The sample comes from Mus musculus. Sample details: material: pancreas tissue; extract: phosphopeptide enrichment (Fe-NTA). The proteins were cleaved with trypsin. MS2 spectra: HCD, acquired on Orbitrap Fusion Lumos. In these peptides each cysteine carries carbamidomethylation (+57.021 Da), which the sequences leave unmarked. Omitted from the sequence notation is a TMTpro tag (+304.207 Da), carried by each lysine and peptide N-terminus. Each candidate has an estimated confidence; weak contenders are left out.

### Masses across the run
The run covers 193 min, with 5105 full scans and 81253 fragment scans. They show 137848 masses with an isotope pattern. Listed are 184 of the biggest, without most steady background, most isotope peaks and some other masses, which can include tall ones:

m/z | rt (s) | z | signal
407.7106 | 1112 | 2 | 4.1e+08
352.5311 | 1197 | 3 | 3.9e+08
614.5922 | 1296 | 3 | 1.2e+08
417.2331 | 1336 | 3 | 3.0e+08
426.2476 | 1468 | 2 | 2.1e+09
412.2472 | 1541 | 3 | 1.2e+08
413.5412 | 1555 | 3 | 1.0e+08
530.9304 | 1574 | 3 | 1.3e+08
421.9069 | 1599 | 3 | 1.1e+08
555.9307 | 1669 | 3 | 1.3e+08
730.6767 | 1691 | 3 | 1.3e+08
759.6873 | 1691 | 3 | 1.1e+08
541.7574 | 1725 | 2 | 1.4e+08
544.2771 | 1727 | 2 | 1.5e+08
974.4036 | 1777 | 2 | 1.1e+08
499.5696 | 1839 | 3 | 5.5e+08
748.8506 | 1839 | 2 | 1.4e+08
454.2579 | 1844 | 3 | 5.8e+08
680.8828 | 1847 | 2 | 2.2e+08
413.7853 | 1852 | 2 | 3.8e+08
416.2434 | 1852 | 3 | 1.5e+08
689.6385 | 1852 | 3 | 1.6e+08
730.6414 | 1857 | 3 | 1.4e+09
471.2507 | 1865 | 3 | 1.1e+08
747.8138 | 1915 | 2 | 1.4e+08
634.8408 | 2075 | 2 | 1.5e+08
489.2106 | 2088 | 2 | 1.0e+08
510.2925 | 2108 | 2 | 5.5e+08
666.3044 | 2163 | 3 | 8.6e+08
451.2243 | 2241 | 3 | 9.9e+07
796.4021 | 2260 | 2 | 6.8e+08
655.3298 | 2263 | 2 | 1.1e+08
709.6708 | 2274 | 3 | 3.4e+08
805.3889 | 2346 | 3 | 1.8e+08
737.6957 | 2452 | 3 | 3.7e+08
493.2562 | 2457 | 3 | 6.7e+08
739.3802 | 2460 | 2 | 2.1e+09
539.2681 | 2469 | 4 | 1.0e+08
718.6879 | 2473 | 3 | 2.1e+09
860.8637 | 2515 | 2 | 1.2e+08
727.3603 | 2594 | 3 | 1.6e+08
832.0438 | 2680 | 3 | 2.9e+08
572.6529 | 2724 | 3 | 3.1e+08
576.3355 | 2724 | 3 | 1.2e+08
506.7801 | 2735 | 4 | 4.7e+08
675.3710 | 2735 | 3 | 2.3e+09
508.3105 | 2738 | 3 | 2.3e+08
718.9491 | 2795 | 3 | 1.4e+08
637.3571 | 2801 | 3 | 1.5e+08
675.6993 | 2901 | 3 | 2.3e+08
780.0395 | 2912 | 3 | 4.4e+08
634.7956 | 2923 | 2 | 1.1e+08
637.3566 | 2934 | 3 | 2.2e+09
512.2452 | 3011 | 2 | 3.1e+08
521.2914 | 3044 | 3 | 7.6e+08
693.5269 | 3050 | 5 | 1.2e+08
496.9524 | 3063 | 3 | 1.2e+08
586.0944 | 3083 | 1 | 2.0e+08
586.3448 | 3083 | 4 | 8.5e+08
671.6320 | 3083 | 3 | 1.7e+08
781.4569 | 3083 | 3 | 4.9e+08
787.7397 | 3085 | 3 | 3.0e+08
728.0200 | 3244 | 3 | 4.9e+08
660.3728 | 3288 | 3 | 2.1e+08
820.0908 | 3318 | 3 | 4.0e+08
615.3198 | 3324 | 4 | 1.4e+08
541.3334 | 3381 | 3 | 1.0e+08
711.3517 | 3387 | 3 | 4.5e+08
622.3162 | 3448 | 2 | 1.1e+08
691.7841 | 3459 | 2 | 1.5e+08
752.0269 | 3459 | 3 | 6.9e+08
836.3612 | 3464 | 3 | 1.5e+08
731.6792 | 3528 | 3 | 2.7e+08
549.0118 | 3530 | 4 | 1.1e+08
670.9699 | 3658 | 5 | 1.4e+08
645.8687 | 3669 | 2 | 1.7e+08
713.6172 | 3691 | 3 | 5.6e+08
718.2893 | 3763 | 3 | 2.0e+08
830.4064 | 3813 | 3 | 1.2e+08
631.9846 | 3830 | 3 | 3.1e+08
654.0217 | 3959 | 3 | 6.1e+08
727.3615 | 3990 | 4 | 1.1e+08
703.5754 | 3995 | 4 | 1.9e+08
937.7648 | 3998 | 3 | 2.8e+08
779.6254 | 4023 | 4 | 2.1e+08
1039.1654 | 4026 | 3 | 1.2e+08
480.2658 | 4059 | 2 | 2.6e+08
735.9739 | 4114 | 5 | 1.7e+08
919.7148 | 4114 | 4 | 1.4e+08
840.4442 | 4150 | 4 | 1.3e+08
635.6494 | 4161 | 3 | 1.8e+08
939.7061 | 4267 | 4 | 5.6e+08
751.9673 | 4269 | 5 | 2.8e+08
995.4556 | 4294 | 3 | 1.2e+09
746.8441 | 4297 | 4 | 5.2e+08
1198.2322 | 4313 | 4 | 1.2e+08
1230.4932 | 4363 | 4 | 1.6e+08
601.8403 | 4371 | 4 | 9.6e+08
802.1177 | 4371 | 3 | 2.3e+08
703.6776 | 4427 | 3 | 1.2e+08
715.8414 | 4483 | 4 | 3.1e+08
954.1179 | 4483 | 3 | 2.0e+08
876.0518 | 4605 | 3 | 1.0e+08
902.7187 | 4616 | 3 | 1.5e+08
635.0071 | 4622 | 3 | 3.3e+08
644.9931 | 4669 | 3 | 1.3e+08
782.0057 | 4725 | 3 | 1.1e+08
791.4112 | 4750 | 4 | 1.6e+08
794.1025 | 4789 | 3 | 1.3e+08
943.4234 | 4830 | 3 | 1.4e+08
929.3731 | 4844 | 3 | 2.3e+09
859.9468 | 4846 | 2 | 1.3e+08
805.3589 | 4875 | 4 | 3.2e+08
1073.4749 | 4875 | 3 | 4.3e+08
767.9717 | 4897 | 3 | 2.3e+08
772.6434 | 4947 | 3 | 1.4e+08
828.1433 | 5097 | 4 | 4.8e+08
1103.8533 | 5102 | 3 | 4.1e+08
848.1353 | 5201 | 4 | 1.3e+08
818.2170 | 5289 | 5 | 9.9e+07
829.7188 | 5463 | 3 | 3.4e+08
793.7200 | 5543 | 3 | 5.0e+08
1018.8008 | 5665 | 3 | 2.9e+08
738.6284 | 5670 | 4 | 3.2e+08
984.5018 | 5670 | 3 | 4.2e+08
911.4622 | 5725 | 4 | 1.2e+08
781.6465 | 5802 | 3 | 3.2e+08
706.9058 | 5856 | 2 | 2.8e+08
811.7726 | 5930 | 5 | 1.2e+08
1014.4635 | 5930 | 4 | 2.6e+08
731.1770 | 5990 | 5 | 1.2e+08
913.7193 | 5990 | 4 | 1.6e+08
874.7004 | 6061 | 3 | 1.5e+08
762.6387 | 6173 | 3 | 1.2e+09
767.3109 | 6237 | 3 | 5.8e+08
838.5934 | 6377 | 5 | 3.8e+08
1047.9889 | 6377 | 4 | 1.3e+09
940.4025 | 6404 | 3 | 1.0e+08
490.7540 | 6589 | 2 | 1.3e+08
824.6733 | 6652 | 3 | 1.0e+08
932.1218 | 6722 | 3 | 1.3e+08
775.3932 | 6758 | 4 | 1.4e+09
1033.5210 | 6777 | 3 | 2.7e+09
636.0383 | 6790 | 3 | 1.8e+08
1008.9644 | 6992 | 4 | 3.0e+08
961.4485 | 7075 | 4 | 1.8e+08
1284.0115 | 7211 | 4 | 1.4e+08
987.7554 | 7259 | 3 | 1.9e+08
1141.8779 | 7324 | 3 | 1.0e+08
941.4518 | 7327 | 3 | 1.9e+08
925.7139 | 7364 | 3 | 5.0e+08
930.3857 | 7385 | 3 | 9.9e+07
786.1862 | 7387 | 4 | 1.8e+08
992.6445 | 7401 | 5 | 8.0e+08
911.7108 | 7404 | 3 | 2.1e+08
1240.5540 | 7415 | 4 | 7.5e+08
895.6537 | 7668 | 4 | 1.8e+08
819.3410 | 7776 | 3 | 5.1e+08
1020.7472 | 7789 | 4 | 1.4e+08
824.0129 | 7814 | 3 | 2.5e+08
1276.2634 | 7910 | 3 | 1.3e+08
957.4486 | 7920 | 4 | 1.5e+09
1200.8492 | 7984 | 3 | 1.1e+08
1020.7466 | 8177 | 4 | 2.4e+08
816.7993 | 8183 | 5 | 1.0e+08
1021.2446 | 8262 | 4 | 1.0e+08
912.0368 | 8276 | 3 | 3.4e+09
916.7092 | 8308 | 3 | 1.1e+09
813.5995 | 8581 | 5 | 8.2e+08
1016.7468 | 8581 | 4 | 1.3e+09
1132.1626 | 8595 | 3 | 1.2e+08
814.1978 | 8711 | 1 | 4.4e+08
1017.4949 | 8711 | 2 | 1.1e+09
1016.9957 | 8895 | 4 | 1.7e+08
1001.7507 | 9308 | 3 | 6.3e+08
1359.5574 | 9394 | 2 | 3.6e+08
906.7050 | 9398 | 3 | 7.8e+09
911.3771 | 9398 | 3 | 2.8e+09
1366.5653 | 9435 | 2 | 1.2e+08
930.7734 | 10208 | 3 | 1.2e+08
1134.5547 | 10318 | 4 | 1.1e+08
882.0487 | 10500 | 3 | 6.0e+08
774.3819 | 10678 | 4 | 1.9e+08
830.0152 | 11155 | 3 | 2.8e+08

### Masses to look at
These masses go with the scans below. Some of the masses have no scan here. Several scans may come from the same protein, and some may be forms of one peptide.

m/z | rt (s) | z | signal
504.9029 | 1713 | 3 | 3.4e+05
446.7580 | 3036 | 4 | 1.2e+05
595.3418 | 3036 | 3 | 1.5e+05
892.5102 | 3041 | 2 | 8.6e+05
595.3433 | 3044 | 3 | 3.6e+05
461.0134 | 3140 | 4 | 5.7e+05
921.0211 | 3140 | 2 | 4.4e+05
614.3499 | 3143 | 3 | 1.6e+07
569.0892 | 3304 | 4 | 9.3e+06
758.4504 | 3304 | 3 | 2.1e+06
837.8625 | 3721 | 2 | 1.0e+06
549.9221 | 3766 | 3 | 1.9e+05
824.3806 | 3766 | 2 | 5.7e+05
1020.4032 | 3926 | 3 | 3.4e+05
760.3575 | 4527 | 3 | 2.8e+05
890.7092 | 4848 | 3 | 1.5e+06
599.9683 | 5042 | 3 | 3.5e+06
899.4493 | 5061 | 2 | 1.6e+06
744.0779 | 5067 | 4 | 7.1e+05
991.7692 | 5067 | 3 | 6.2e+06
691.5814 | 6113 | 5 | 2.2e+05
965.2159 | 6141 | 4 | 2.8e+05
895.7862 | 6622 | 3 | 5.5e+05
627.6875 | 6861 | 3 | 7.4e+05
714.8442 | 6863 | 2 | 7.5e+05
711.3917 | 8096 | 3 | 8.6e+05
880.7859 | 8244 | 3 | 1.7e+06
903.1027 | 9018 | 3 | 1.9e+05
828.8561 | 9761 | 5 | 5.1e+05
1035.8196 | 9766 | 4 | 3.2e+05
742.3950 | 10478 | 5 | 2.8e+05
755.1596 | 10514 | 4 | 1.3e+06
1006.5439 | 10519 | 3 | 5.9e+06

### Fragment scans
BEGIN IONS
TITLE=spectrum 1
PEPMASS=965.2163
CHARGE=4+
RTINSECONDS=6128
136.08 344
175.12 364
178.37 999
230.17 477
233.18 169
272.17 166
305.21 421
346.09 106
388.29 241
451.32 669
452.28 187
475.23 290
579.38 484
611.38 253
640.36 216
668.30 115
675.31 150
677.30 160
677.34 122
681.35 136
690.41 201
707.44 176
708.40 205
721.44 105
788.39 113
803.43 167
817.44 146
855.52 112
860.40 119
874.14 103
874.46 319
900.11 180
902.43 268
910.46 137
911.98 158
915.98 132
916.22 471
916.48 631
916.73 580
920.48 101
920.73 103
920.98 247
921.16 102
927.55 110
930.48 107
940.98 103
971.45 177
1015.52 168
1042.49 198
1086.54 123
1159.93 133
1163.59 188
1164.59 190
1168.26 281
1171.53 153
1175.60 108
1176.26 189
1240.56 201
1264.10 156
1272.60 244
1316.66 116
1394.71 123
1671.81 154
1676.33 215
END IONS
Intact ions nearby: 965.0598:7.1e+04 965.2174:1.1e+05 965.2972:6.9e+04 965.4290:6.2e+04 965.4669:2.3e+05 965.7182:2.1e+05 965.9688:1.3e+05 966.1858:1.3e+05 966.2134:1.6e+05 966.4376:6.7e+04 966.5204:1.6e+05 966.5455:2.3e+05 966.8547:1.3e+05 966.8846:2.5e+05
Marked peaks: 175.12: y1+ +R, 475.23: y4+ +NGE, 675.31: y6+ +AE, 788.39: y7+ +L, 902.43: y9+ +GG, 452.28: b1+ +F, 640.36: b3+ +ST, 803.43: b4+ +Y, 874.46: b5+ +A, 1086.54: b7+ +PD, 817.44: b9++ +KD, 930.48: b16+++, 971.45: y10-H3PO4+, 1042.49: y11-H3PO4+, 1171.53: y12-H3PO4+, 136.08: Imm-Y, 305.21: intact tag
Peptide call: FSTYAPDKDENKLS(ph)EAS(ph)GGLAENGER - very strong

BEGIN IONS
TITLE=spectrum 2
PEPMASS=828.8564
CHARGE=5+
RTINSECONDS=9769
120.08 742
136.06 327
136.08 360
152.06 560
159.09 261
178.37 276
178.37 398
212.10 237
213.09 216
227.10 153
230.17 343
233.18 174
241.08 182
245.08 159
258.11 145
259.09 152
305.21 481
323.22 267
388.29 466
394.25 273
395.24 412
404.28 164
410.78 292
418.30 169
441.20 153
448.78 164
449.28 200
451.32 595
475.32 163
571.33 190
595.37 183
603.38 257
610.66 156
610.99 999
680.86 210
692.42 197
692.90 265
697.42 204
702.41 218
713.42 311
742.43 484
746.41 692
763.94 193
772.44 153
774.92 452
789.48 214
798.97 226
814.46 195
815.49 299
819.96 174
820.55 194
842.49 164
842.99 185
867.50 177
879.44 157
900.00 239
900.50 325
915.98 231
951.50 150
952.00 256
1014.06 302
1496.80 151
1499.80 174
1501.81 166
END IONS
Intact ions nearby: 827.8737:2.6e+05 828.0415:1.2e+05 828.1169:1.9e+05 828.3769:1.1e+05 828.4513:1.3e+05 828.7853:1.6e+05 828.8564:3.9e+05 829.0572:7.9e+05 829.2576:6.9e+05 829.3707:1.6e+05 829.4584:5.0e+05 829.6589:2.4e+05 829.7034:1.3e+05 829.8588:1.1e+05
Marked peaks: 451.32: y1+ +K, 595.37: y3+ +GS, 692.42: y4+ +P, 789.48: y5+ +P, 395.24: y5++, 571.33: y9++, 692.90: y11++ +SR, 742.43: y12++ +V, 798.97: y13++ +L, 842.49: y14++ +S, 900.00: y15++ +D, 1014.06: y17++ +DL, 746.41: b7++, 774.92: b8++ +G, 915.98: b11++ +PNA, 951.50: b12++ +A, 820.55: b2-H3PO4+, 410.78: b2-H3PO4++, 680.86: b6-H2O++, 697.42: b7-H3PO4++, 212.10: int(PN), 227.10: int(PE), 120.08: Imm-F, 305.21: intact tag, 842.99: y14++ 13C, 900.50: y15++ 13C, 952.00: b12++ 13C
Peptide call: KT(ph)PESFLGPNAALVDLDSLVSRPGPTPPGSK - strong

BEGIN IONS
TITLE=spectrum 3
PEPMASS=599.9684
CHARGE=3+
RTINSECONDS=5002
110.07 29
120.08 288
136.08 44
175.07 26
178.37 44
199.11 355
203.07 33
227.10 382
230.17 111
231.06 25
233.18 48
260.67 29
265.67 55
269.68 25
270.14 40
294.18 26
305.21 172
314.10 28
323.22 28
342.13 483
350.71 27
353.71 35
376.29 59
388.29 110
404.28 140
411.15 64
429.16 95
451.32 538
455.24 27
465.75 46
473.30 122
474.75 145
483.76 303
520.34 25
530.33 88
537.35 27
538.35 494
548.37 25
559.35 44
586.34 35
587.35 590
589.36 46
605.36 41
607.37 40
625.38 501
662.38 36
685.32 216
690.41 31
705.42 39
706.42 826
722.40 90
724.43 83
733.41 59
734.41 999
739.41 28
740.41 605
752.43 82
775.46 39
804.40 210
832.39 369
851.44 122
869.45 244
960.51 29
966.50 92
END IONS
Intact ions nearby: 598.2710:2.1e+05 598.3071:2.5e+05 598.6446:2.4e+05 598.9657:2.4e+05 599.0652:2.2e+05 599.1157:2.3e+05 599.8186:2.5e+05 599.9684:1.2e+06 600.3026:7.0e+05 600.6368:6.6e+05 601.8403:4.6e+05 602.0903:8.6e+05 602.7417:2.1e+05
Marked peaks: 451.32: y1+ +K, 538.35: y2+ +S, 269.68: y2++, 625.38: y3+ +S, 740.41: y4+ +D, 869.45: y5+ +E, 966.50: y6+ +P, 483.76: y6++, 404.28: b1+ +V, 685.32: b4+ +S(ph)GG, 832.39: b5+ +F, 520.34: y2-H2O+, 260.67: y2-H2O++, 607.37: y3-H2O+, 722.40: y4-H2O+, 851.44: y5-H2O+, 474.75: y6-H2O++, 473.30: b2-H3PO4+, 530.33: b3-H3PO4+, 587.35: b4-H3PO4+, 734.41: b5-H3PO4+, 960.51: b7-H3PO4+, 376.29: a1+, 804.40: a5+, 175.07: int(SS), 199.11: int(PE-CO), 203.07: int(DS), 227.10: int(PE), 342.13: int(PED), 429.16: int(PEDS), 120.08: Imm-F, 305.21: intact tag
Peptide call: VS(ph)GGFPEDSSK - very strong

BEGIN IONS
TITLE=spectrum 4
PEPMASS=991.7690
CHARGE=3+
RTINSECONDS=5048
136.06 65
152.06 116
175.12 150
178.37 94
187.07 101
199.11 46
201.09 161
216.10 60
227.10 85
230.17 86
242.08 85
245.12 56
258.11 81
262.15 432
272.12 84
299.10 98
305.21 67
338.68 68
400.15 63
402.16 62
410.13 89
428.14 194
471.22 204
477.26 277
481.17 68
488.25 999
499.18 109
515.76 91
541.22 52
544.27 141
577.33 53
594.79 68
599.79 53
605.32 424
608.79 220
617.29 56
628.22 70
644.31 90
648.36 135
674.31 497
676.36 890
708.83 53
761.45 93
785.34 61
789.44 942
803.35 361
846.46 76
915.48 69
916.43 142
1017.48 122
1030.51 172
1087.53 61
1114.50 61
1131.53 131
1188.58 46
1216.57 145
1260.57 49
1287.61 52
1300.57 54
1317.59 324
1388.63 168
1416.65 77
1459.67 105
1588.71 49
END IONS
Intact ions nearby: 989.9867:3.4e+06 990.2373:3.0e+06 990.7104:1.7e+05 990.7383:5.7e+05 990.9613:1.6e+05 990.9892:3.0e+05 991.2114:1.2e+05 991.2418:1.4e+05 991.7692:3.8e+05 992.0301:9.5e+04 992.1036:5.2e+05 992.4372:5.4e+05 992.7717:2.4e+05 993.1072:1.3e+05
Marked peaks: 175.12: y1+ +R, 262.15: y2+ +S, 488.25: y4+ +PE, 617.29: y5+ +E, 674.31: y6+ +G, 803.35: y7+ +E, 916.43: y8+ +I, 1017.48: y9+ +T, 1131.53: y10+ +N, 1260.57: y11+ +E, 1317.59: y12+ +G, 1388.63: y13+ +A, 1459.67: y14+ +A, 1588.71: y15+ +E, 477.26: b2+ +GD, 605.32: b3+ +Q, 676.36: b4+ +A, 789.44: b5+ +L, 846.46: b6+ +G, 245.12: y2-NH3+, 471.22: y4-NH3+, 785.34: y7-H2O+, 1114.50: y10-NH3+, 1300.57: y12-NH3+, 915.48: b7-H3PO4+, 1030.51: b8-H3PO4+, 1087.53: b9-H3PO4+, 1216.57: b10-H3PO4+, 1287.61: b11-H3PO4+, 1416.65: b12-H3PO4+, 577.33: a3+, 648.36: a4+, 761.45: a5+, 187.07: int(GE), 199.11: int(EP-CO), 201.09: int(EA), 216.10: int(NT), 227.10: int(EP), 258.11: int(GEA), 272.12: int(AEA), 402.16: int(GENT), 305.21: intact tag
Peptide call: GDQALGS(ph)DGEAEAAGENTIEGEPESR - very strong

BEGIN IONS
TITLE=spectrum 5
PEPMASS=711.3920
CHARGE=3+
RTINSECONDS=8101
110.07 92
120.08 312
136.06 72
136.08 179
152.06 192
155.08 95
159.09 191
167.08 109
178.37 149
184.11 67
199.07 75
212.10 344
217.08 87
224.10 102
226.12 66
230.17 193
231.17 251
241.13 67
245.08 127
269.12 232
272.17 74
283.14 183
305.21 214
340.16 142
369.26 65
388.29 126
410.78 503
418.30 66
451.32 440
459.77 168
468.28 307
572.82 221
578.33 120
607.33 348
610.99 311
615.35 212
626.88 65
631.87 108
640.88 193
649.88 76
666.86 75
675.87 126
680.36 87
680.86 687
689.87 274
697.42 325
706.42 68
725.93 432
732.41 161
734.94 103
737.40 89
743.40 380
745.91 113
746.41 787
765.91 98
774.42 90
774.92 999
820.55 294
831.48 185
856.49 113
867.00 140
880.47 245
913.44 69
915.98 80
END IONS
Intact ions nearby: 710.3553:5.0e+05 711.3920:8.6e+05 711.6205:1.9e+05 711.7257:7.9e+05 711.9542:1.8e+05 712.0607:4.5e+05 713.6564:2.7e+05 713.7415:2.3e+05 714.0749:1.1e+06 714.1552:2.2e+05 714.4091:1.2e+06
Relative to scan 2, this peptide measures about 2008.09 Da lighter. Shared peaks include scan 2's b7++, b8++ and b11++.
Marked peaks: 231.17: y2+ +LV, 369.26: b1++ +K, 459.77: b2++ +T(ph), 572.82: b4++ +PE, 689.87: b6++ +SF, 746.41: b7++ +L, 774.92: b8++ +G, 880.47: b10++ +PN, 915.98: b11++ +A, 820.55: b2-H3PO4+, 410.78: b2-H3PO4++, 607.33: b5-H2O++, 640.88: b6-H3PO4++, 680.86: b6-H2O++, 697.42: b7-H3PO4++, 737.40: b7-H2O++, 725.93: b8-H3PO4++, 765.91: b8-H2O++, 831.48: b10-H3PO4++, 867.00: b11-H3PO4++, 155.08: int(GP), 184.11: int(PN-CO), 199.07: int(ES-H2O), 212.10: int(PN), 217.08: int(ES), 269.12: int(GPN), 283.14: int(PNA), 340.16: int(GPNA), 120.08: Imm-F, 305.21: intact tag
Peptide call: KT(ph)PESFLGPNAALV - very strong

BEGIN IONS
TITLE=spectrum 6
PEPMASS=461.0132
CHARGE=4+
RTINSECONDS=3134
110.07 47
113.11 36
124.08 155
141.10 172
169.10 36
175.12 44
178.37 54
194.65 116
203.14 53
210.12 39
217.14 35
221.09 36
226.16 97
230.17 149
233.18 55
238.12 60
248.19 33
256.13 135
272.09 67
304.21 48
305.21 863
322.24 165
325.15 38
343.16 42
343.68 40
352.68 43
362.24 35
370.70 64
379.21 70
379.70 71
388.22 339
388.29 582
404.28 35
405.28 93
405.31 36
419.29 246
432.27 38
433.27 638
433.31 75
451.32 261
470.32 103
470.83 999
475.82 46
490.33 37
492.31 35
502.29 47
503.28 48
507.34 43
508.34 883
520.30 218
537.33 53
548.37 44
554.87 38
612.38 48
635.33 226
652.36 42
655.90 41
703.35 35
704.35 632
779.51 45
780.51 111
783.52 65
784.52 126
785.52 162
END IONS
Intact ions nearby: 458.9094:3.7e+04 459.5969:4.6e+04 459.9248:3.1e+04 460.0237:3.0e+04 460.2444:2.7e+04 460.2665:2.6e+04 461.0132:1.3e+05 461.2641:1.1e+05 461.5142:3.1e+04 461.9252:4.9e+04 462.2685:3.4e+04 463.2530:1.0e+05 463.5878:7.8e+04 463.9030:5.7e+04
Marked peaks: 451.32: y1+ +K, 226.16: y1++, 508.34: y2+ +G, 470.83: y3++ +K, 433.27: b1+ +Q, 520.30: b2+ +S, 635.33: b3+ +D, 433.31: y1-H2O+, 490.33: y2-H2O+, 554.87: y5-H3PO4++, 612.38: y6-H3PO4++, 655.90: y7-H3PO4++, 502.29: b2-H2O+, 503.28: b2-NH3+, 704.35: b4-H3PO4+, 405.28: a1+, 492.31: a2+, 305.21: intact tag
Peptide call: QSDS(ph)VKGK - very strong

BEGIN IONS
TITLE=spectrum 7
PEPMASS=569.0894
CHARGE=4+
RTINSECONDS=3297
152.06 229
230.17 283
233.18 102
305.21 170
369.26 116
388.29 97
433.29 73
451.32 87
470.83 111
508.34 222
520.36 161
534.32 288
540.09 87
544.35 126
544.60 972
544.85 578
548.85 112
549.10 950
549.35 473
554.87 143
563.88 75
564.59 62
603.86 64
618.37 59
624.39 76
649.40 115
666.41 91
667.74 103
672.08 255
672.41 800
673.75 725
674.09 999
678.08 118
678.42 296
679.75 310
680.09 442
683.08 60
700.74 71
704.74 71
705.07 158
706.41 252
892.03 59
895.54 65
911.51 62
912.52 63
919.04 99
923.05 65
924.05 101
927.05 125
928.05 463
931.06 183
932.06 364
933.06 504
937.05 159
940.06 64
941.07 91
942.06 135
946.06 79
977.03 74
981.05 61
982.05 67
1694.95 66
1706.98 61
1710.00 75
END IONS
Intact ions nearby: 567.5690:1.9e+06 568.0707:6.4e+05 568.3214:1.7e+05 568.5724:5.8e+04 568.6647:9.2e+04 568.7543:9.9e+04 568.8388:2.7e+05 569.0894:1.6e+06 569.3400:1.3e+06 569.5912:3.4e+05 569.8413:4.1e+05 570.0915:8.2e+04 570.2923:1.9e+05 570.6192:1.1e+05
Compared with scan 6, this peptide measures about 432.30 Da heavier. Shared peaks include scan 6's y1+, y2+ and y3++.
Marked peaks: 451.32: y1+ +K, 508.34: y2+ +G, 470.83: y3++ +K, 520.36: y4++ +V, 603.86: y5++ +S(ph), 369.26: b1++ +K, 433.29: b2++ +Q, 534.32: b4++ +SD, 554.87: y5-H3PO4++, 618.37: b6-H3PO4++, 544.60: prec-H3PO4++++, 564.59: prec-H2O++++, 305.21: intact tag, 544.85: prec-H3PO4++++ 13C
Peptide call: KQSDS(ph)VKGK - very strong

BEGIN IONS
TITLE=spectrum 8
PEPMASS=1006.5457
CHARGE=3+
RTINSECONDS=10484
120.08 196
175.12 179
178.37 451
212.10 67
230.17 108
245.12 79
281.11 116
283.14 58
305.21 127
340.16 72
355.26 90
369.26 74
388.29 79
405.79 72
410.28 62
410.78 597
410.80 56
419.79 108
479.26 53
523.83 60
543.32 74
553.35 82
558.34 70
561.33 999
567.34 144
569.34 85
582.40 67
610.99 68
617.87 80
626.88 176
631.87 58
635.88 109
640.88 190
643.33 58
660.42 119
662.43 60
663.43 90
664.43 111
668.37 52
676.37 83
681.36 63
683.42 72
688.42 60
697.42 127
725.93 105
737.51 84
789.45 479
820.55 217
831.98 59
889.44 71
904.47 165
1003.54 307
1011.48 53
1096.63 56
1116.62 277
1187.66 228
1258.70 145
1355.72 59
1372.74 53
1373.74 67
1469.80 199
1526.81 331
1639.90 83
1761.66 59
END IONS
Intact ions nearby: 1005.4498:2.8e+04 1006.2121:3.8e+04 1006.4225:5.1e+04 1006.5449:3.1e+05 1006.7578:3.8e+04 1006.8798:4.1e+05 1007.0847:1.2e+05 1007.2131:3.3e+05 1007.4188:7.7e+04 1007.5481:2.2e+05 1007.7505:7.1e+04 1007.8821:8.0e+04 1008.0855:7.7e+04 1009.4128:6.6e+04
Marked peaks: 175.12: y1+ +R, 561.33: y5+, 676.37: y6+ +D, 789.45: y7+ +L, 904.47: y8+ +D, 1003.54: y9+ +V, 1116.62: y10+ +L, 1187.66: y11+ +A, 1258.70: y12+ +A, 1372.74: y13+ +N, 1469.80: y14+ +P, 1526.81: y15+ +G, 1639.90: y16+ +L, 737.51: b1+ +K, 369.26: b1++, 245.12: y2-NH3+, 543.32: y5-H2O+, 1355.72: y13-NH3+, 820.55: b2-H3PO4+, 410.78: b2-H3PO4++, 523.83: b4-H3PO4++, 567.34: b5-H3PO4++, 640.88: b6-H3PO4++, 697.42: b7-H3PO4++, 725.93: b8-H3PO4++, 212.10: int(PN), 283.14: int(PNA), 340.16: int(GPNA), 120.08: Imm-F, 305.21: intact tag, 1373.74: y13+ 13C
Peptide call: KT(ph)PESFLGPNAALVDLDSLVSR - very strong

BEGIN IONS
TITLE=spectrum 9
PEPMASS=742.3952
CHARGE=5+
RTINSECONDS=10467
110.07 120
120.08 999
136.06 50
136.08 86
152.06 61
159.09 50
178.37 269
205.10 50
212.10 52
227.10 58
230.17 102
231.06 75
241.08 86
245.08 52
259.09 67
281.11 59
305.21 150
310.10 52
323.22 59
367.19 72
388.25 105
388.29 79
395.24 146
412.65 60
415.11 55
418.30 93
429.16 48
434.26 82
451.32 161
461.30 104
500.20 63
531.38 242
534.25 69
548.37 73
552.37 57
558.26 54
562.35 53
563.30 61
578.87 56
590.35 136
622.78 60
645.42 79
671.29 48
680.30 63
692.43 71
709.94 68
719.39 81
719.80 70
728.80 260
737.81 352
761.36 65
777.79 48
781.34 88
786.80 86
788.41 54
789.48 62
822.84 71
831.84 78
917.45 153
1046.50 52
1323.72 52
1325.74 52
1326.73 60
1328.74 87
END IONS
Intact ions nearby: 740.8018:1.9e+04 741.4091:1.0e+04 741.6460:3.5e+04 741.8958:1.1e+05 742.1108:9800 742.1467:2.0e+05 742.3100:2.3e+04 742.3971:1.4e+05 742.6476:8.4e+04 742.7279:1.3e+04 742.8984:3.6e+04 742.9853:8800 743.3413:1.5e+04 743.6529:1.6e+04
Marked peaks: 451.32: y1+ +K, 692.43: y4+ +PGS, 789.48: y5+ +P, 395.24: y5++, 781.34: b4-H2O+, 120.08: Imm-F, 305.21: intact tag
Peptide call: T(ph)PESFLGPNAALVDLDSLVSRPGPTPPGSK - weak; TPESFLGPNAALVDLDSLVSRPGPT(ph)PPGSK - very weak; TPESFLGPNAALVDLDS(ph)LVSRPGPTPPGSK - very weak

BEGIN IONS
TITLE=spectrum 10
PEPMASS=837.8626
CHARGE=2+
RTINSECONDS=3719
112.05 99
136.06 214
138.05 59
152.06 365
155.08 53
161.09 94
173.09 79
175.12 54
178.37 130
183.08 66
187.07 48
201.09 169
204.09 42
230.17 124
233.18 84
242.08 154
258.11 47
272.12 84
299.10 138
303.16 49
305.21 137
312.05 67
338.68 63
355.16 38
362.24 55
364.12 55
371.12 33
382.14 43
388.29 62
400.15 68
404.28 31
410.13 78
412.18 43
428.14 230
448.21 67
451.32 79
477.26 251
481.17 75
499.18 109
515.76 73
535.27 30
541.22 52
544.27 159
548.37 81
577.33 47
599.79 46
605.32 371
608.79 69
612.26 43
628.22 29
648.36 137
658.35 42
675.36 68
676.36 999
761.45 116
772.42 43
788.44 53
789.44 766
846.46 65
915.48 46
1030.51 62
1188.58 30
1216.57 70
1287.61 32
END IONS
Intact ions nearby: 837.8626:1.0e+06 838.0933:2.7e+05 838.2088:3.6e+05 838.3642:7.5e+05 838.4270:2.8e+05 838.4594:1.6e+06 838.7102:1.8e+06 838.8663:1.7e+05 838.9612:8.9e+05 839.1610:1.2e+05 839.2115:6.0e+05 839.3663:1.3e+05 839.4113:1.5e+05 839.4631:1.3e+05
Relative to scan 4, this peptide measures about 1298.57 Da lighter. Shared peaks include scan 4's b2+, b3+, b4+, b5+ and b6+. Moved by the same mass: scan 4's y14+ to 161.09 (y2+ here).
Marked peaks: 161.09: y2+ +AA, 362.24: b1+ +G, 477.26: b2+ +D, 605.32: b3+ +Q, 676.36: b4+ +A, 789.44: b5+ +L, 846.46: b6+ +G, 272.12: y3-H2O+, 658.35: b4-H2O+, 772.42: b5-NH3+, 915.48: b7-H3PO4+, 1030.51: b8-H3PO4+, 1216.57: b10-H3PO4+, 1287.61: b11-H3PO4+, 577.33: a3+, 648.36: a4+, 761.45: a5+, 173.09: int(EA-CO), 183.08: int(EA-H2O), 187.07: int(GE), 201.09: int(EA), 258.11: int(GEA), 305.21: intact tag
Peptide call: GDQALGS(ph)DGEAEAA - very strong

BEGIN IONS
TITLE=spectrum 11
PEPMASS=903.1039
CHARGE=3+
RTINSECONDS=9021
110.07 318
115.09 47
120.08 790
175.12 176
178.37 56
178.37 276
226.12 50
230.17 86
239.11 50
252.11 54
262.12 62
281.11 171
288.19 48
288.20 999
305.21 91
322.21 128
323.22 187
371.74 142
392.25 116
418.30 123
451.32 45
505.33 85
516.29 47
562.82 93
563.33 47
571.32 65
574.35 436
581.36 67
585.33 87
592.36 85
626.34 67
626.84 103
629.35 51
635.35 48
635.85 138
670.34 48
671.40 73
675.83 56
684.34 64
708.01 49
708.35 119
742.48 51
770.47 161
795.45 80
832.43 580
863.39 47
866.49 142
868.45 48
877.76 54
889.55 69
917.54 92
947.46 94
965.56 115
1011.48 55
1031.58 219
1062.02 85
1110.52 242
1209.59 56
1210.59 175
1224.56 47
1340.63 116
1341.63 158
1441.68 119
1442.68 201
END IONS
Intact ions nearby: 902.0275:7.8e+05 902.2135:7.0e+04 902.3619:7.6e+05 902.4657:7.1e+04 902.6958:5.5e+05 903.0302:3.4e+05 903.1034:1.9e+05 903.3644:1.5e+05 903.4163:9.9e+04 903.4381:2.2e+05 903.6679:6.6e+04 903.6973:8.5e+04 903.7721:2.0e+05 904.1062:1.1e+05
Marked peaks: 175.12: y1+ +R, 288.20: y2+ +L, 571.32: y5+ +PAD, 832.43: y8+ +GFG, 947.46: y9+ +D, 1110.52: y10+ +Y, 1209.59: y11+ +V, 1340.63: y12+ +M, 1441.68: y13+ +T, 392.25: b1+ +S, 505.33: b2+ +L, 868.45: b5+ +S(ph)PV, 684.34: b9++, 574.35: b3-H3PO4+, 671.40: b4-H3PO4+, 770.47: b5-H3PO4+, 917.54: b6-H3PO4+, 1031.58: b7-H3PO4+, 635.35: b9-H3PO4++, 226.12: int(GPA), 239.11: int(HT), 252.11: int(NH), 262.12: int(FN), 110.07: Imm-H, 120.08: Imm-F, 305.21: intact tag, 1341.63: y12+ 13C, 1442.68: y13+ 13C
Peptide call: SLS(ph)PVFNHTMVYDGFGPADLR - very strong

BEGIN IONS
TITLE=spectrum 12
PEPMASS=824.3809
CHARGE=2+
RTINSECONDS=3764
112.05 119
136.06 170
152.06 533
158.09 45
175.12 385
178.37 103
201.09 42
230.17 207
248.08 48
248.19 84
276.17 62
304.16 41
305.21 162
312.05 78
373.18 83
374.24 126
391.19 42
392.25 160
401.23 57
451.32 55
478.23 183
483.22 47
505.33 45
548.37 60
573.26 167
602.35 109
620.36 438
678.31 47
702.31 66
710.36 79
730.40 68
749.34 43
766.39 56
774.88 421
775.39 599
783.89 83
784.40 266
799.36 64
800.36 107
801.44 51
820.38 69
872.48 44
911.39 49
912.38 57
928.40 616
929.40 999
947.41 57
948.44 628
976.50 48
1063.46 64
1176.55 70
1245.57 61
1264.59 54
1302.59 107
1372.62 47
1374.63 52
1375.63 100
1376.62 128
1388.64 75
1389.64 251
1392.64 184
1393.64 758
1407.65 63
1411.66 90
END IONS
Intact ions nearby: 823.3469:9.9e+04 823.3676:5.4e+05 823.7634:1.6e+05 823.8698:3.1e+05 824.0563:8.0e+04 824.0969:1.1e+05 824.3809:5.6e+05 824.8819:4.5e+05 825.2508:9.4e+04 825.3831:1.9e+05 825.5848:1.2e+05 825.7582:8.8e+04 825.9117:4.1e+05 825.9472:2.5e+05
Marked peaks: 175.12: y1+ +R, 391.19: y3+ +TD, 478.23: y4+ +S, 678.31: y6+ +AE, 749.34: y7+ +A, 820.38: y8+ +A, 948.44: y10+ +GA, 1063.46: y11+ +D, 1176.55: y12+ +L, 158.09: y1-NH3+, 373.18: y3-H2O+, 602.35: b3-H3PO4+, 730.40: b5-H3PO4+, 801.44: b6-H3PO4+, 872.48: b7-H3PO4+, 775.39: prec-H3PO4++, 305.21: intact tag
Peptide call: S(ph)LDGAAAAESTDR - very strong

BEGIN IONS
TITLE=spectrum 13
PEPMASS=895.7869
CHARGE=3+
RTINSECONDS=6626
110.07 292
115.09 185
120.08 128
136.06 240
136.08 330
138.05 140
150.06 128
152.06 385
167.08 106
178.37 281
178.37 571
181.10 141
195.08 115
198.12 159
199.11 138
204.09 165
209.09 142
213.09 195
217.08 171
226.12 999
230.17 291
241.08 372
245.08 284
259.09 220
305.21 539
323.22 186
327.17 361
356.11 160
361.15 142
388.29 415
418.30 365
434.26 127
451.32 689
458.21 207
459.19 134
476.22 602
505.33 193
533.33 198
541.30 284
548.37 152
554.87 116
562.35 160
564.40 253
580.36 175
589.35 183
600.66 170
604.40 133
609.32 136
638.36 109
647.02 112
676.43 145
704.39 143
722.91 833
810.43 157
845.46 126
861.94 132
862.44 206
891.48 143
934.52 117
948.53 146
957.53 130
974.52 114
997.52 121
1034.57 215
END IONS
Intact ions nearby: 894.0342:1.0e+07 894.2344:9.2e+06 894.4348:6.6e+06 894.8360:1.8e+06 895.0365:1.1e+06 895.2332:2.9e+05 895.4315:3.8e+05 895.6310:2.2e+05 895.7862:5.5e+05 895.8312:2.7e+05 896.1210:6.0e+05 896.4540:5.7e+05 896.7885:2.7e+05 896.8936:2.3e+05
Marked peaks: 150.06: y1+ +M, 476.22: y4+ +PQT, 418.30: b1+ +L, 505.33: b2+ +S, 604.40: b3+ +V, 589.35: b9++, 361.15: y3-H2O+, 458.21: y4-H2O+, 459.19: y4-NH3+, 722.91: b12-H3PO4++, 861.94: b14-H2O++, 957.53: b17-H3PO4++, 997.52: b17-H2O++, 327.17: int(TPQ), 305.21: intact tag, 862.44: b14-H2O++ 13C
Peptide call: LSVGSVSSRPST(ph)PTLGTPTPQTM - very weak; LSVGS(ph)VSSRPSTPTLGTPTPQTM - very weak; LSVGSVSSRPS(ph)TPTLGTPTPQTM - very weak

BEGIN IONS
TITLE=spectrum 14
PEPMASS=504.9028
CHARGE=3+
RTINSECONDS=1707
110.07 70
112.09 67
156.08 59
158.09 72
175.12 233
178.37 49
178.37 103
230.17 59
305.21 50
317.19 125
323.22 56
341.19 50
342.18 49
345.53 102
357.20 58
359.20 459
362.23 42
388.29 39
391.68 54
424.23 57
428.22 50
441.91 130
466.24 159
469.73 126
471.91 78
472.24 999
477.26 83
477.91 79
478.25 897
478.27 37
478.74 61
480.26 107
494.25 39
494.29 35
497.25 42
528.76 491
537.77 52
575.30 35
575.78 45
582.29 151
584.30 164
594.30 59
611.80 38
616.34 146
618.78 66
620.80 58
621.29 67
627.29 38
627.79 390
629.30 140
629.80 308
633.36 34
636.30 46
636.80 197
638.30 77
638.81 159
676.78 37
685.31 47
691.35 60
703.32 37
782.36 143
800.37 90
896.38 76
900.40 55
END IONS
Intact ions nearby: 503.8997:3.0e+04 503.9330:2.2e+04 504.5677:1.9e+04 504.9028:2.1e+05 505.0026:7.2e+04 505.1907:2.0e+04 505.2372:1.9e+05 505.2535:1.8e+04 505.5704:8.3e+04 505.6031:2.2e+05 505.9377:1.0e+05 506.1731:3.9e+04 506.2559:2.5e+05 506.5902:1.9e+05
Marked peaks: 175.12: y1+ +R, 359.20: y3+ +PS, 362.23: b1+ +G, 477.26: b2+ +D, 633.36: b3+ +R, 317.19: b3++, 494.25: b6++ +PPC, 158.09: y1-NH3+, 341.19: y3-H2O+, 342.18: y3-NH3+, 428.22: y4-H3PO4+, 685.31: y6-H3PO4+, 782.36: y7-H3PO4+, 391.68: y7-H3PO4++, 469.73: y8-H3PO4++, 616.34: b3-NH3+, 357.20: b4-NH3++, 528.76: b7-H3PO4++, 472.24: prec-H3PO4+++, 466.24: int(DRPP), 112.09: Imm-R-NH3, 305.21: intact tag
Peptide call: GDRPPCS(ph)PSR - very strong

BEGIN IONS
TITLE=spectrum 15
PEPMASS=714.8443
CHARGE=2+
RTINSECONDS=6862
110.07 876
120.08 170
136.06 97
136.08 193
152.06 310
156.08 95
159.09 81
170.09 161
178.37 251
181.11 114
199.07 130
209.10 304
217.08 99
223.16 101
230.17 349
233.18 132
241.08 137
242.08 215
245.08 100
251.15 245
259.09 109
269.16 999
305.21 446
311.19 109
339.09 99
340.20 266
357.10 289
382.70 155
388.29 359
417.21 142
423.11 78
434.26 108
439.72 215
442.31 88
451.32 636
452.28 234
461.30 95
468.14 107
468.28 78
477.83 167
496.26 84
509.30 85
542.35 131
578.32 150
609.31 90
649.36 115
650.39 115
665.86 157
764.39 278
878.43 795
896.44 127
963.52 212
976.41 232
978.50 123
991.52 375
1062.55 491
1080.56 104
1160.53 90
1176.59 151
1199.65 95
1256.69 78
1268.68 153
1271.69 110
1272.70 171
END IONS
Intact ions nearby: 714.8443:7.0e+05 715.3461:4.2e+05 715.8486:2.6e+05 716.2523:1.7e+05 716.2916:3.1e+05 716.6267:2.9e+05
Marked peaks: 269.16: y2+ +HL, 340.20: y3+ +A, 452.28: b1+ +F, 509.30: b2+ +G, 976.41: b6+, 1160.53: b8+ +IA, 251.15: y2-H2O+, 578.32: b3-H3PO4+, 649.36: b4-H3PO4+, 764.39: b5-H3PO4+, 878.43: b6-H3PO4+, 991.52: b7-H3PO4+, 1062.55: b8-H3PO4+, 665.86: prec-H3PO4++, 110.07: Imm-H, 120.08: Imm-F, 305.21: intact tag
Peptide call: FGS(ph)ADNIAHL - very strong

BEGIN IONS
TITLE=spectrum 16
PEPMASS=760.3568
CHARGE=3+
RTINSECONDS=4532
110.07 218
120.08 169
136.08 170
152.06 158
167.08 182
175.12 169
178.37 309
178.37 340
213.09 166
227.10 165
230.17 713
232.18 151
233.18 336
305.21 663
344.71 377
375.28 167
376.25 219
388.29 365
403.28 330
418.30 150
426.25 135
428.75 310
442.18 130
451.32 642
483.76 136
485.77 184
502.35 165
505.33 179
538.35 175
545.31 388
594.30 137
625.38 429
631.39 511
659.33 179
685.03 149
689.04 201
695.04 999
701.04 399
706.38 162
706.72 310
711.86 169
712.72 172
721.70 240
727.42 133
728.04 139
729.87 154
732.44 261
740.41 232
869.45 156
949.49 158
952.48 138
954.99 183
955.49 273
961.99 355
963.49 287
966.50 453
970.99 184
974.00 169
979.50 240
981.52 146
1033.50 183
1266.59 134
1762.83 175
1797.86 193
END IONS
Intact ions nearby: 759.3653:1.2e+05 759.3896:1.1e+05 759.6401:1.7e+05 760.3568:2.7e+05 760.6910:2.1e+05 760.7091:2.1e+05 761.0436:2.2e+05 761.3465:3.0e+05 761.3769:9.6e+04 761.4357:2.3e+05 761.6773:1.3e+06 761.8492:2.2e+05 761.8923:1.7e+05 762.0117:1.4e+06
Against scan 3, the neutral mass is about 481.17 Da heavier. Recurring here: scan 3's y1+, y2+, y3+, y4+, y5+, y6+ and y6++.
Marked peaks: 451.32: y1+ +K, 538.35: y2+ +S, 625.38: y3+ +S, 740.41: y4+ +D, 869.45: y5+ +E, 966.50: y6+ +P, 483.76: y6++, 376.25: b1+ +A, 344.71: b4-H3PO4++, 120.08: Imm-F, 305.21: intact tag
Peptide call: ASS(ph)RVS(ph)GGFPEDSSK - weak; AS(ph)SRVS(ph)GGFPEDSSK - weak

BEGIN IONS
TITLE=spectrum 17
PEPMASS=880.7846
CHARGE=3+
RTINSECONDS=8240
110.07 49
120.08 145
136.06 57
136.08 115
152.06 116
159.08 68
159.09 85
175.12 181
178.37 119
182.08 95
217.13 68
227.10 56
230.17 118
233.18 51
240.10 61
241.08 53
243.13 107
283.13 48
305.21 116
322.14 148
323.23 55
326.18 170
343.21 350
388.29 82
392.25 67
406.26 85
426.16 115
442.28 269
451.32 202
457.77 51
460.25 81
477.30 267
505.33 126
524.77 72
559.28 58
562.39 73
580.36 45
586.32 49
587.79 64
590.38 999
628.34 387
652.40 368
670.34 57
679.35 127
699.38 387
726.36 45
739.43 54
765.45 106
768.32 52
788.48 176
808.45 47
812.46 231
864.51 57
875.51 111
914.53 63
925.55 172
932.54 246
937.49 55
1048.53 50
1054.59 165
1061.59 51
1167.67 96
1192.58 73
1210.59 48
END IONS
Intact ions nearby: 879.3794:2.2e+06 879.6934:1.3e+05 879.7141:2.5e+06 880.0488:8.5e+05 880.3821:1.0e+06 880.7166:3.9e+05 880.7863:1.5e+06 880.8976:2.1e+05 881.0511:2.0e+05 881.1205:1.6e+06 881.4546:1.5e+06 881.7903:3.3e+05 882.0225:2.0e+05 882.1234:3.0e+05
Marked peaks: 175.12: y1+ +R, 343.21: y3+ +PA, 442.28: y4+ +V, 628.34: y6+ +GE, 699.38: y7+ +A, 812.46: y8+ +L, 925.55: y9+ +L, 1054.59: y10+ +E, 1167.67: y11+ +L, 406.26: b1+ +T, 477.30: b2+ +A, 590.38: b3+ +L, 788.48: b5+ +PT, 875.51: b6+ +S, 932.54: b7+ +G, 326.18: y3-NH3+, 914.53: b7-H2O+, 562.39: a3+, 159.08: int(TG), 243.13: int(EL), 305.21: intact tag
Peptide call: TALPTSGSS(ph)TGELELLAGEVPAR - weak; TALPTSGS(ph)STGELELLAGEVPAR - weak; TALPTSGSST(ph)GELELLAGEVPAR - very weak

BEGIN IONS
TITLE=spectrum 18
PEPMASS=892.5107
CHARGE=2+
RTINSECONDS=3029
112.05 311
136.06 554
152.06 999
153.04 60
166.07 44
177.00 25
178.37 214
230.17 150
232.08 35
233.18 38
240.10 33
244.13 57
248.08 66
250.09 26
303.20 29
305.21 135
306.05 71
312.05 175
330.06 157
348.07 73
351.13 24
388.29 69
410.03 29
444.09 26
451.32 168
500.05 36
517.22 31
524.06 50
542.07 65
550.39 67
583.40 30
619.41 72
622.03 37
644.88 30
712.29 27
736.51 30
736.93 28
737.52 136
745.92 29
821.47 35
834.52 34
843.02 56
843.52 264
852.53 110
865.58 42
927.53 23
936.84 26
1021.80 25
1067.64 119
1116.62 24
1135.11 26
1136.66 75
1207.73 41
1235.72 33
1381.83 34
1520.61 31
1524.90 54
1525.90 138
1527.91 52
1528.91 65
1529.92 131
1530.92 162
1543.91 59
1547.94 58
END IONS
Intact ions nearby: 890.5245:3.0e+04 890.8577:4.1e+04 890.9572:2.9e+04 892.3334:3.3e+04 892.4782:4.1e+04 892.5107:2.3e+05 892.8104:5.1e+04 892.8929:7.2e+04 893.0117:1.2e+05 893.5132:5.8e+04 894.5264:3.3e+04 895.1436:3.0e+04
Marked peaks: 451.32: y1+ +K, 550.39: y2+ +V, 737.52: b1+ +K, 865.58: b2+ +Q, 1067.64: b4+ +SD, 619.41: y3-H3PO4+, 821.47: y5-H3PO4+, 1136.66: b5-H3PO4+, 1235.72: b6-H3PO4+, 843.52: prec-H3PO4++, 305.21: intact tag
Peptide call: KQSDS(ph)VK - very strong

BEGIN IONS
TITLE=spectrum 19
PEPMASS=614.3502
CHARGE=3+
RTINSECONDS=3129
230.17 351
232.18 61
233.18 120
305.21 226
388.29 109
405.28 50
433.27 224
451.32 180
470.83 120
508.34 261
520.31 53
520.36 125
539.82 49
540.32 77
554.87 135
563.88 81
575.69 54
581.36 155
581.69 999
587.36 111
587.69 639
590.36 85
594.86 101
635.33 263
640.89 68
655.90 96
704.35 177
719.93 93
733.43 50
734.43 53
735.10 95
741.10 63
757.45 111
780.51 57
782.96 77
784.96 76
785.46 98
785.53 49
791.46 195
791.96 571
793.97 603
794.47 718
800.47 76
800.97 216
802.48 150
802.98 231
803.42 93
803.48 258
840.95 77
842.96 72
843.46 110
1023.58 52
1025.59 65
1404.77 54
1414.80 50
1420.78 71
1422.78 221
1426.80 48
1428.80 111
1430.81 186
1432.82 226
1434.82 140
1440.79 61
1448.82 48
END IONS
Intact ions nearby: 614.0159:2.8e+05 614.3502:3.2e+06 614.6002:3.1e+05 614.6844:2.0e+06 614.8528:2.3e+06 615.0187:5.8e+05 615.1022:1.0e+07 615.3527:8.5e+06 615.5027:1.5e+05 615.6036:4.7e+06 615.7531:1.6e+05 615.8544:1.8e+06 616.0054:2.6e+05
Same neutral mass as scan 6, at another charge and at about the same time. The peaks in common include scan 6's b1+, b2+, b3+, y1+, y2+ and y3++.
Marked peaks: 451.32: y1+ +K, 508.34: y2+ +G, 470.83: y3++ +K, 520.36: y4++ +V, 433.27: b1+ +Q, 520.31: b2+ +S, 635.33: b3+ +D, 554.87: y5-H3PO4++, 594.86: y5-H2O++, 655.90: y7-H3PO4++, 704.35: b4-H3PO4+, 803.42: b5-H3PO4+, 405.28: a1+, 581.69: prec-H3PO4+++, 305.21: intact tag
Peptide call: QSDS(ph)VKGK - very strong

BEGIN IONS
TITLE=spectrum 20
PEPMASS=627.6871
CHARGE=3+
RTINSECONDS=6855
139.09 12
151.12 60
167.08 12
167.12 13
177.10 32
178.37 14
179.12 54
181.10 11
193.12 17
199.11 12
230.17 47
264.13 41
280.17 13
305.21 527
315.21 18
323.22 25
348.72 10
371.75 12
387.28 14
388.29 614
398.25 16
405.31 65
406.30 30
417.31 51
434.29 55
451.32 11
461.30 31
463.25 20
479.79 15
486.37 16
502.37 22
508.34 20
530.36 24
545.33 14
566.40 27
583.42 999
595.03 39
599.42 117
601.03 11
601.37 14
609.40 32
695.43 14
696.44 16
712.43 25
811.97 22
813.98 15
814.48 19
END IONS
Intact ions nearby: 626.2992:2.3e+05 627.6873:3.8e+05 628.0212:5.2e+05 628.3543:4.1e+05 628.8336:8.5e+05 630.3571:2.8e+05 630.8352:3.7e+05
Marked peaks: 451.32: y1+ +K, 508.34: y2+ +G, 712.43: y4+ +GF, 434.29: y1-NH3+, 315.21: b3-H3PO4++, 371.75: b4-H3PO4++, 479.79: b6-H3PO4++, 595.03: prec-H3PO4+++, 305.21: intact tag
Peptide call: RVS(ph)LSEIGFGK - strong

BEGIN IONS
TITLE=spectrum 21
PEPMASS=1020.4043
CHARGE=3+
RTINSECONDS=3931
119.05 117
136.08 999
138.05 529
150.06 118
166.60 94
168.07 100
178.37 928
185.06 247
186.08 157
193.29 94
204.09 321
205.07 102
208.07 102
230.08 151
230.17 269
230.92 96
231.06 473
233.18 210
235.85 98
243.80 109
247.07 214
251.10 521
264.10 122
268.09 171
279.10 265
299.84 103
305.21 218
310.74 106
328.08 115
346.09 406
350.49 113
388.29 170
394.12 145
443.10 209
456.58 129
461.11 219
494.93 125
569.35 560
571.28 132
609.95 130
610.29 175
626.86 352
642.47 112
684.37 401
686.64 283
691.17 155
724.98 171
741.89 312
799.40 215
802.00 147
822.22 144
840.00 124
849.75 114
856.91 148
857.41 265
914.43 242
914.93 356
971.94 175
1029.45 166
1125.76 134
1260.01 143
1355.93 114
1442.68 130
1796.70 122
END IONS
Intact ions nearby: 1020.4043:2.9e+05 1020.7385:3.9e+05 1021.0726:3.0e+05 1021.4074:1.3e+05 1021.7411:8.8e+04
Marked peaks: 150.06: y1+ +M, 264.10: y2+ +N, 569.35: b4++, 626.86: b5++ +D, 684.37: b6++ +D, 741.89: b7++ +D, 799.40: b8++ +D, 856.91: b9++ +D, 914.43: b10++ +D, 971.94: b11++ +D, 1029.45: b12++ +D, 247.07: y2-NH3+, 346.09: int(DDD), 394.12: int(DDY), 461.11: int(DDDD), 136.08: Imm-Y, 305.21: intact tag, 857.41: b9++ 13C, 914.93: b10++ 13C
Peptide call: KREDDDDDDDDDDDDDYDNM - very strong

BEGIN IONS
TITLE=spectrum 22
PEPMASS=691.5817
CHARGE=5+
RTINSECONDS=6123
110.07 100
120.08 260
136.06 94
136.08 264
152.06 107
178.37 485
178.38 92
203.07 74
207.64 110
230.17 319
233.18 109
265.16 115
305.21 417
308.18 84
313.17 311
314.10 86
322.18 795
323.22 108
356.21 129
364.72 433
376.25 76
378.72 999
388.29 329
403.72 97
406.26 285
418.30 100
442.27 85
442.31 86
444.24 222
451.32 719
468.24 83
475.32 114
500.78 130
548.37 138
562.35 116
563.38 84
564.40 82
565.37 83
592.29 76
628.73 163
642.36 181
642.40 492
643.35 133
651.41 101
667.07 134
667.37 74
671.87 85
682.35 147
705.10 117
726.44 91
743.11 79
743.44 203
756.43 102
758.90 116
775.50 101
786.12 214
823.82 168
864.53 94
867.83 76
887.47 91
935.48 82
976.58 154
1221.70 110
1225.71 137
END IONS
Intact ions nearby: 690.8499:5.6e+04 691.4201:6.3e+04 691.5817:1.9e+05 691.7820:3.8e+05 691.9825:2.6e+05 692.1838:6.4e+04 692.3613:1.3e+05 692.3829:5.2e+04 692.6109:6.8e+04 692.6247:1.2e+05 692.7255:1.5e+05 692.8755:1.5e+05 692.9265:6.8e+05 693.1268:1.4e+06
Marked peaks: 451.32: y1+ +K, 442.31: y2++ +K, 563.38: y4++ +EI, 442.27: b1+ +H, 265.16: b2++ +S, 643.35: b3+ +N, 322.18: b3++, 756.43: b4+ +L, 378.72: b4++, 887.47: b5+ +M, 444.24: b5++, 500.78: b6++ +L, 726.44: y7-H3PO4++, 313.17: b3-H2O++, 110.07: Imm-H, 305.21: intact tag
Peptide call: HSNLMLEDLDKS(ph)QEEIKK - very strong

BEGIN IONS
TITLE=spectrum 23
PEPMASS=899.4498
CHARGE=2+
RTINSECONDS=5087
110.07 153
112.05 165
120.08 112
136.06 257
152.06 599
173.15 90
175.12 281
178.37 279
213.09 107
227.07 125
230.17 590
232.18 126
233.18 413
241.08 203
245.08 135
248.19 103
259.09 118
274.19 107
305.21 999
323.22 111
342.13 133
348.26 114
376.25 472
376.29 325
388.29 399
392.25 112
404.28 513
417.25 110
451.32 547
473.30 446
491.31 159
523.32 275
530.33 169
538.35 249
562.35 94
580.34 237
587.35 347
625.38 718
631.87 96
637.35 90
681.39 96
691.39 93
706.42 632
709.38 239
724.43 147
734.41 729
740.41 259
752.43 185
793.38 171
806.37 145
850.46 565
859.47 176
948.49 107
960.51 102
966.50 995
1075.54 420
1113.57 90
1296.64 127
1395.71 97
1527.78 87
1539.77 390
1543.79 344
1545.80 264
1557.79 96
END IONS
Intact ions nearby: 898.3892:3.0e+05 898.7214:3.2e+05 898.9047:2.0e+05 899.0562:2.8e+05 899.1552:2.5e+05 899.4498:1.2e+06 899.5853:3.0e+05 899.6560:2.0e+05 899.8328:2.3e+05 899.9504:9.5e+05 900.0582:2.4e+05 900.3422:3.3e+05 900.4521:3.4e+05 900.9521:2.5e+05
Same neutral mass as scan 3, at another charge. Shared peaks include that scan's b1+, y1+, y2+, y3+, y4+ and y6+.
Marked peaks: 451.32: y1+ +K, 538.35: y2+ +S, 625.38: y3+ +S, 740.41: y4+ +D, 966.50: y6+ +PE, 1113.57: y7+ +F, 404.28: b1+ +V, 948.49: y6-H2O+, 1296.64: y10-H3PO4+, 473.30: b2-H3PO4+, 530.33: b3-H3PO4+, 587.35: b4-H3PO4+, 734.41: b5-H3PO4+, 960.51: b7-H3PO4+, 1075.54: b8-H3PO4+, 376.29: a1+, 850.46: prec-H3PO4++, 342.13: int(PED), 120.08: Imm-F, 305.21: intact tag
Peptide call: VS(ph)GGFPEDSSK - very strong

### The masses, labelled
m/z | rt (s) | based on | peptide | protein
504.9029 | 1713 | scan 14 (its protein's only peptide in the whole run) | GDRPPCS(ph)PSR | Ptbp3 (rests on one peptide)
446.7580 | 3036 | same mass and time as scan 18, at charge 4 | KQSDS(ph)VK | Serf2
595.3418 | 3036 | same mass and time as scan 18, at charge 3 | KQSDS(ph)VK | Serf2
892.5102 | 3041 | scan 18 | KQSDS(ph)VK | Serf2
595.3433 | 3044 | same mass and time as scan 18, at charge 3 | KQSDS(ph)VK | Serf2
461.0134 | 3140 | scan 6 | QSDS(ph)VKGK | Serf2
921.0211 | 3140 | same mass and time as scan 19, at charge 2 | QSDS(ph)VKGK | Serf2
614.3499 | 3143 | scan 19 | QSDS(ph)VKGK | Serf2
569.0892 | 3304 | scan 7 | KQSDS(ph)VKGK | Serf2
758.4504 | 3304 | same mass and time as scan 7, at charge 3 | KQSDS(ph)VKGK | Serf2
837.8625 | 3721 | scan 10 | GDQALGS(ph)DGEAEAA | Sytl1
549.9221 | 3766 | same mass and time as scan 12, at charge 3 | S(ph)LDGAAAAESTDR | Epb41
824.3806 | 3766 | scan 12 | S(ph)LDGAAAAESTDR | Epb41
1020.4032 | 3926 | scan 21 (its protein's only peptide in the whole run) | KREDDDDDDDDDDDDDYDNM | Taf9 (rests on one peptide)
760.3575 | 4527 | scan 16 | ASS(ph)RVS(ph)GGFPEDSSK (site uncertain) | Stx7
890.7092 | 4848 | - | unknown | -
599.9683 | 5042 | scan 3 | VS(ph)GGFPEDSSK | Stx7
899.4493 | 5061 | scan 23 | VS(ph)GGFPEDSSK | Stx7
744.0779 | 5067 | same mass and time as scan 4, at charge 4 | GDQALGS(ph)DGEAEAAGENTIEGEPESR | Sytl1
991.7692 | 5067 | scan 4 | GDQALGS(ph)DGEAEAAGENTIEGEPESR | Sytl1
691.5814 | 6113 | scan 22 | HSNLMLEDLDKS(ph)QEEIKK | Epb41
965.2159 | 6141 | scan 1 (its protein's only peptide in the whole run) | FSTYAPDKDENKLS(ph)EAS(ph)GGLAENGER | Zc3h15 (rests on one peptide)
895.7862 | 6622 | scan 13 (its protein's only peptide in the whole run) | LSVGSVSSRPST(ph)PTLGTPTPQTM (only a guess) | Taf9, if the peptide is right (rests on one peptide)
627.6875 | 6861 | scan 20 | RVS(ph)LSEIGFGK | Cdk16
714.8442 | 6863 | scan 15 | FGS(ph)ADNIAHL | Tmcc3 (or a close relative)
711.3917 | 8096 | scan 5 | KT(ph)PESFLGPNAALV | Epn1 (or a close relative)
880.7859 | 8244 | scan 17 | TALPTSGSS(ph)TGELELLAGEVPAR (site uncertain) | Epn1
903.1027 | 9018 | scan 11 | SLS(ph)PVFNHTMVYDGFGPADLR | Sytl1
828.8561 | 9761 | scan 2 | KT(ph)PESFLGPNAALVDLDSLVSRPGPTPPGSK | Epn1
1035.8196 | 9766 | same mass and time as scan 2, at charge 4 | KT(ph)PESFLGPNAALVDLDSLVSRPGPTPPGSK | Epn1
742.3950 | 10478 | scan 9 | T(ph)PESFLGPNAALVDLDSLVSRPGPTPPGSK (only a guess) | Epn1, if the peptide is right
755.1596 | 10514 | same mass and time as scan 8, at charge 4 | KT(ph)PESFLGPNAALVDLDSLVSR | Epn1
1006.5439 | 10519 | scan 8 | KT(ph)PESFLGPNAALVDLDSLVSR | Epn1

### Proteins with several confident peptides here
- Scans 2, 5, 8 and 17: 4 peptides of Epsin-1 (Epn1, Q80VP1). These scans cover residues 411-433 and 468-498 of its 575 residues. 1 of the peptides could also come from a close relative. Scan 9 may belong here too.
- Scans 3, 16 and 23: 2 peptides of Syntaxin-7 (Stx7, O70439). These scans cover residues 124-138 of its 261 residues.
- Scans 4, 10 and 11: 3 peptides of Synaptotagmin-like protein 1 (Sytl1, Q6KAP5). These scans cover residues 136-161 and 496-516 of its 590 residues.
- Scans 6, 7, 18 and 19: 3 peptides of Small EDRK-rich factor 2 (Serf2, P84102). These scans cover residues 17-25 of its 59 residues.
- Scans 12 and 22: 2 peptides of Protein 4.1 (Epb41, A0A068WAQ5). These scans cover residues 333-345 and 414-431 of its 765 residues.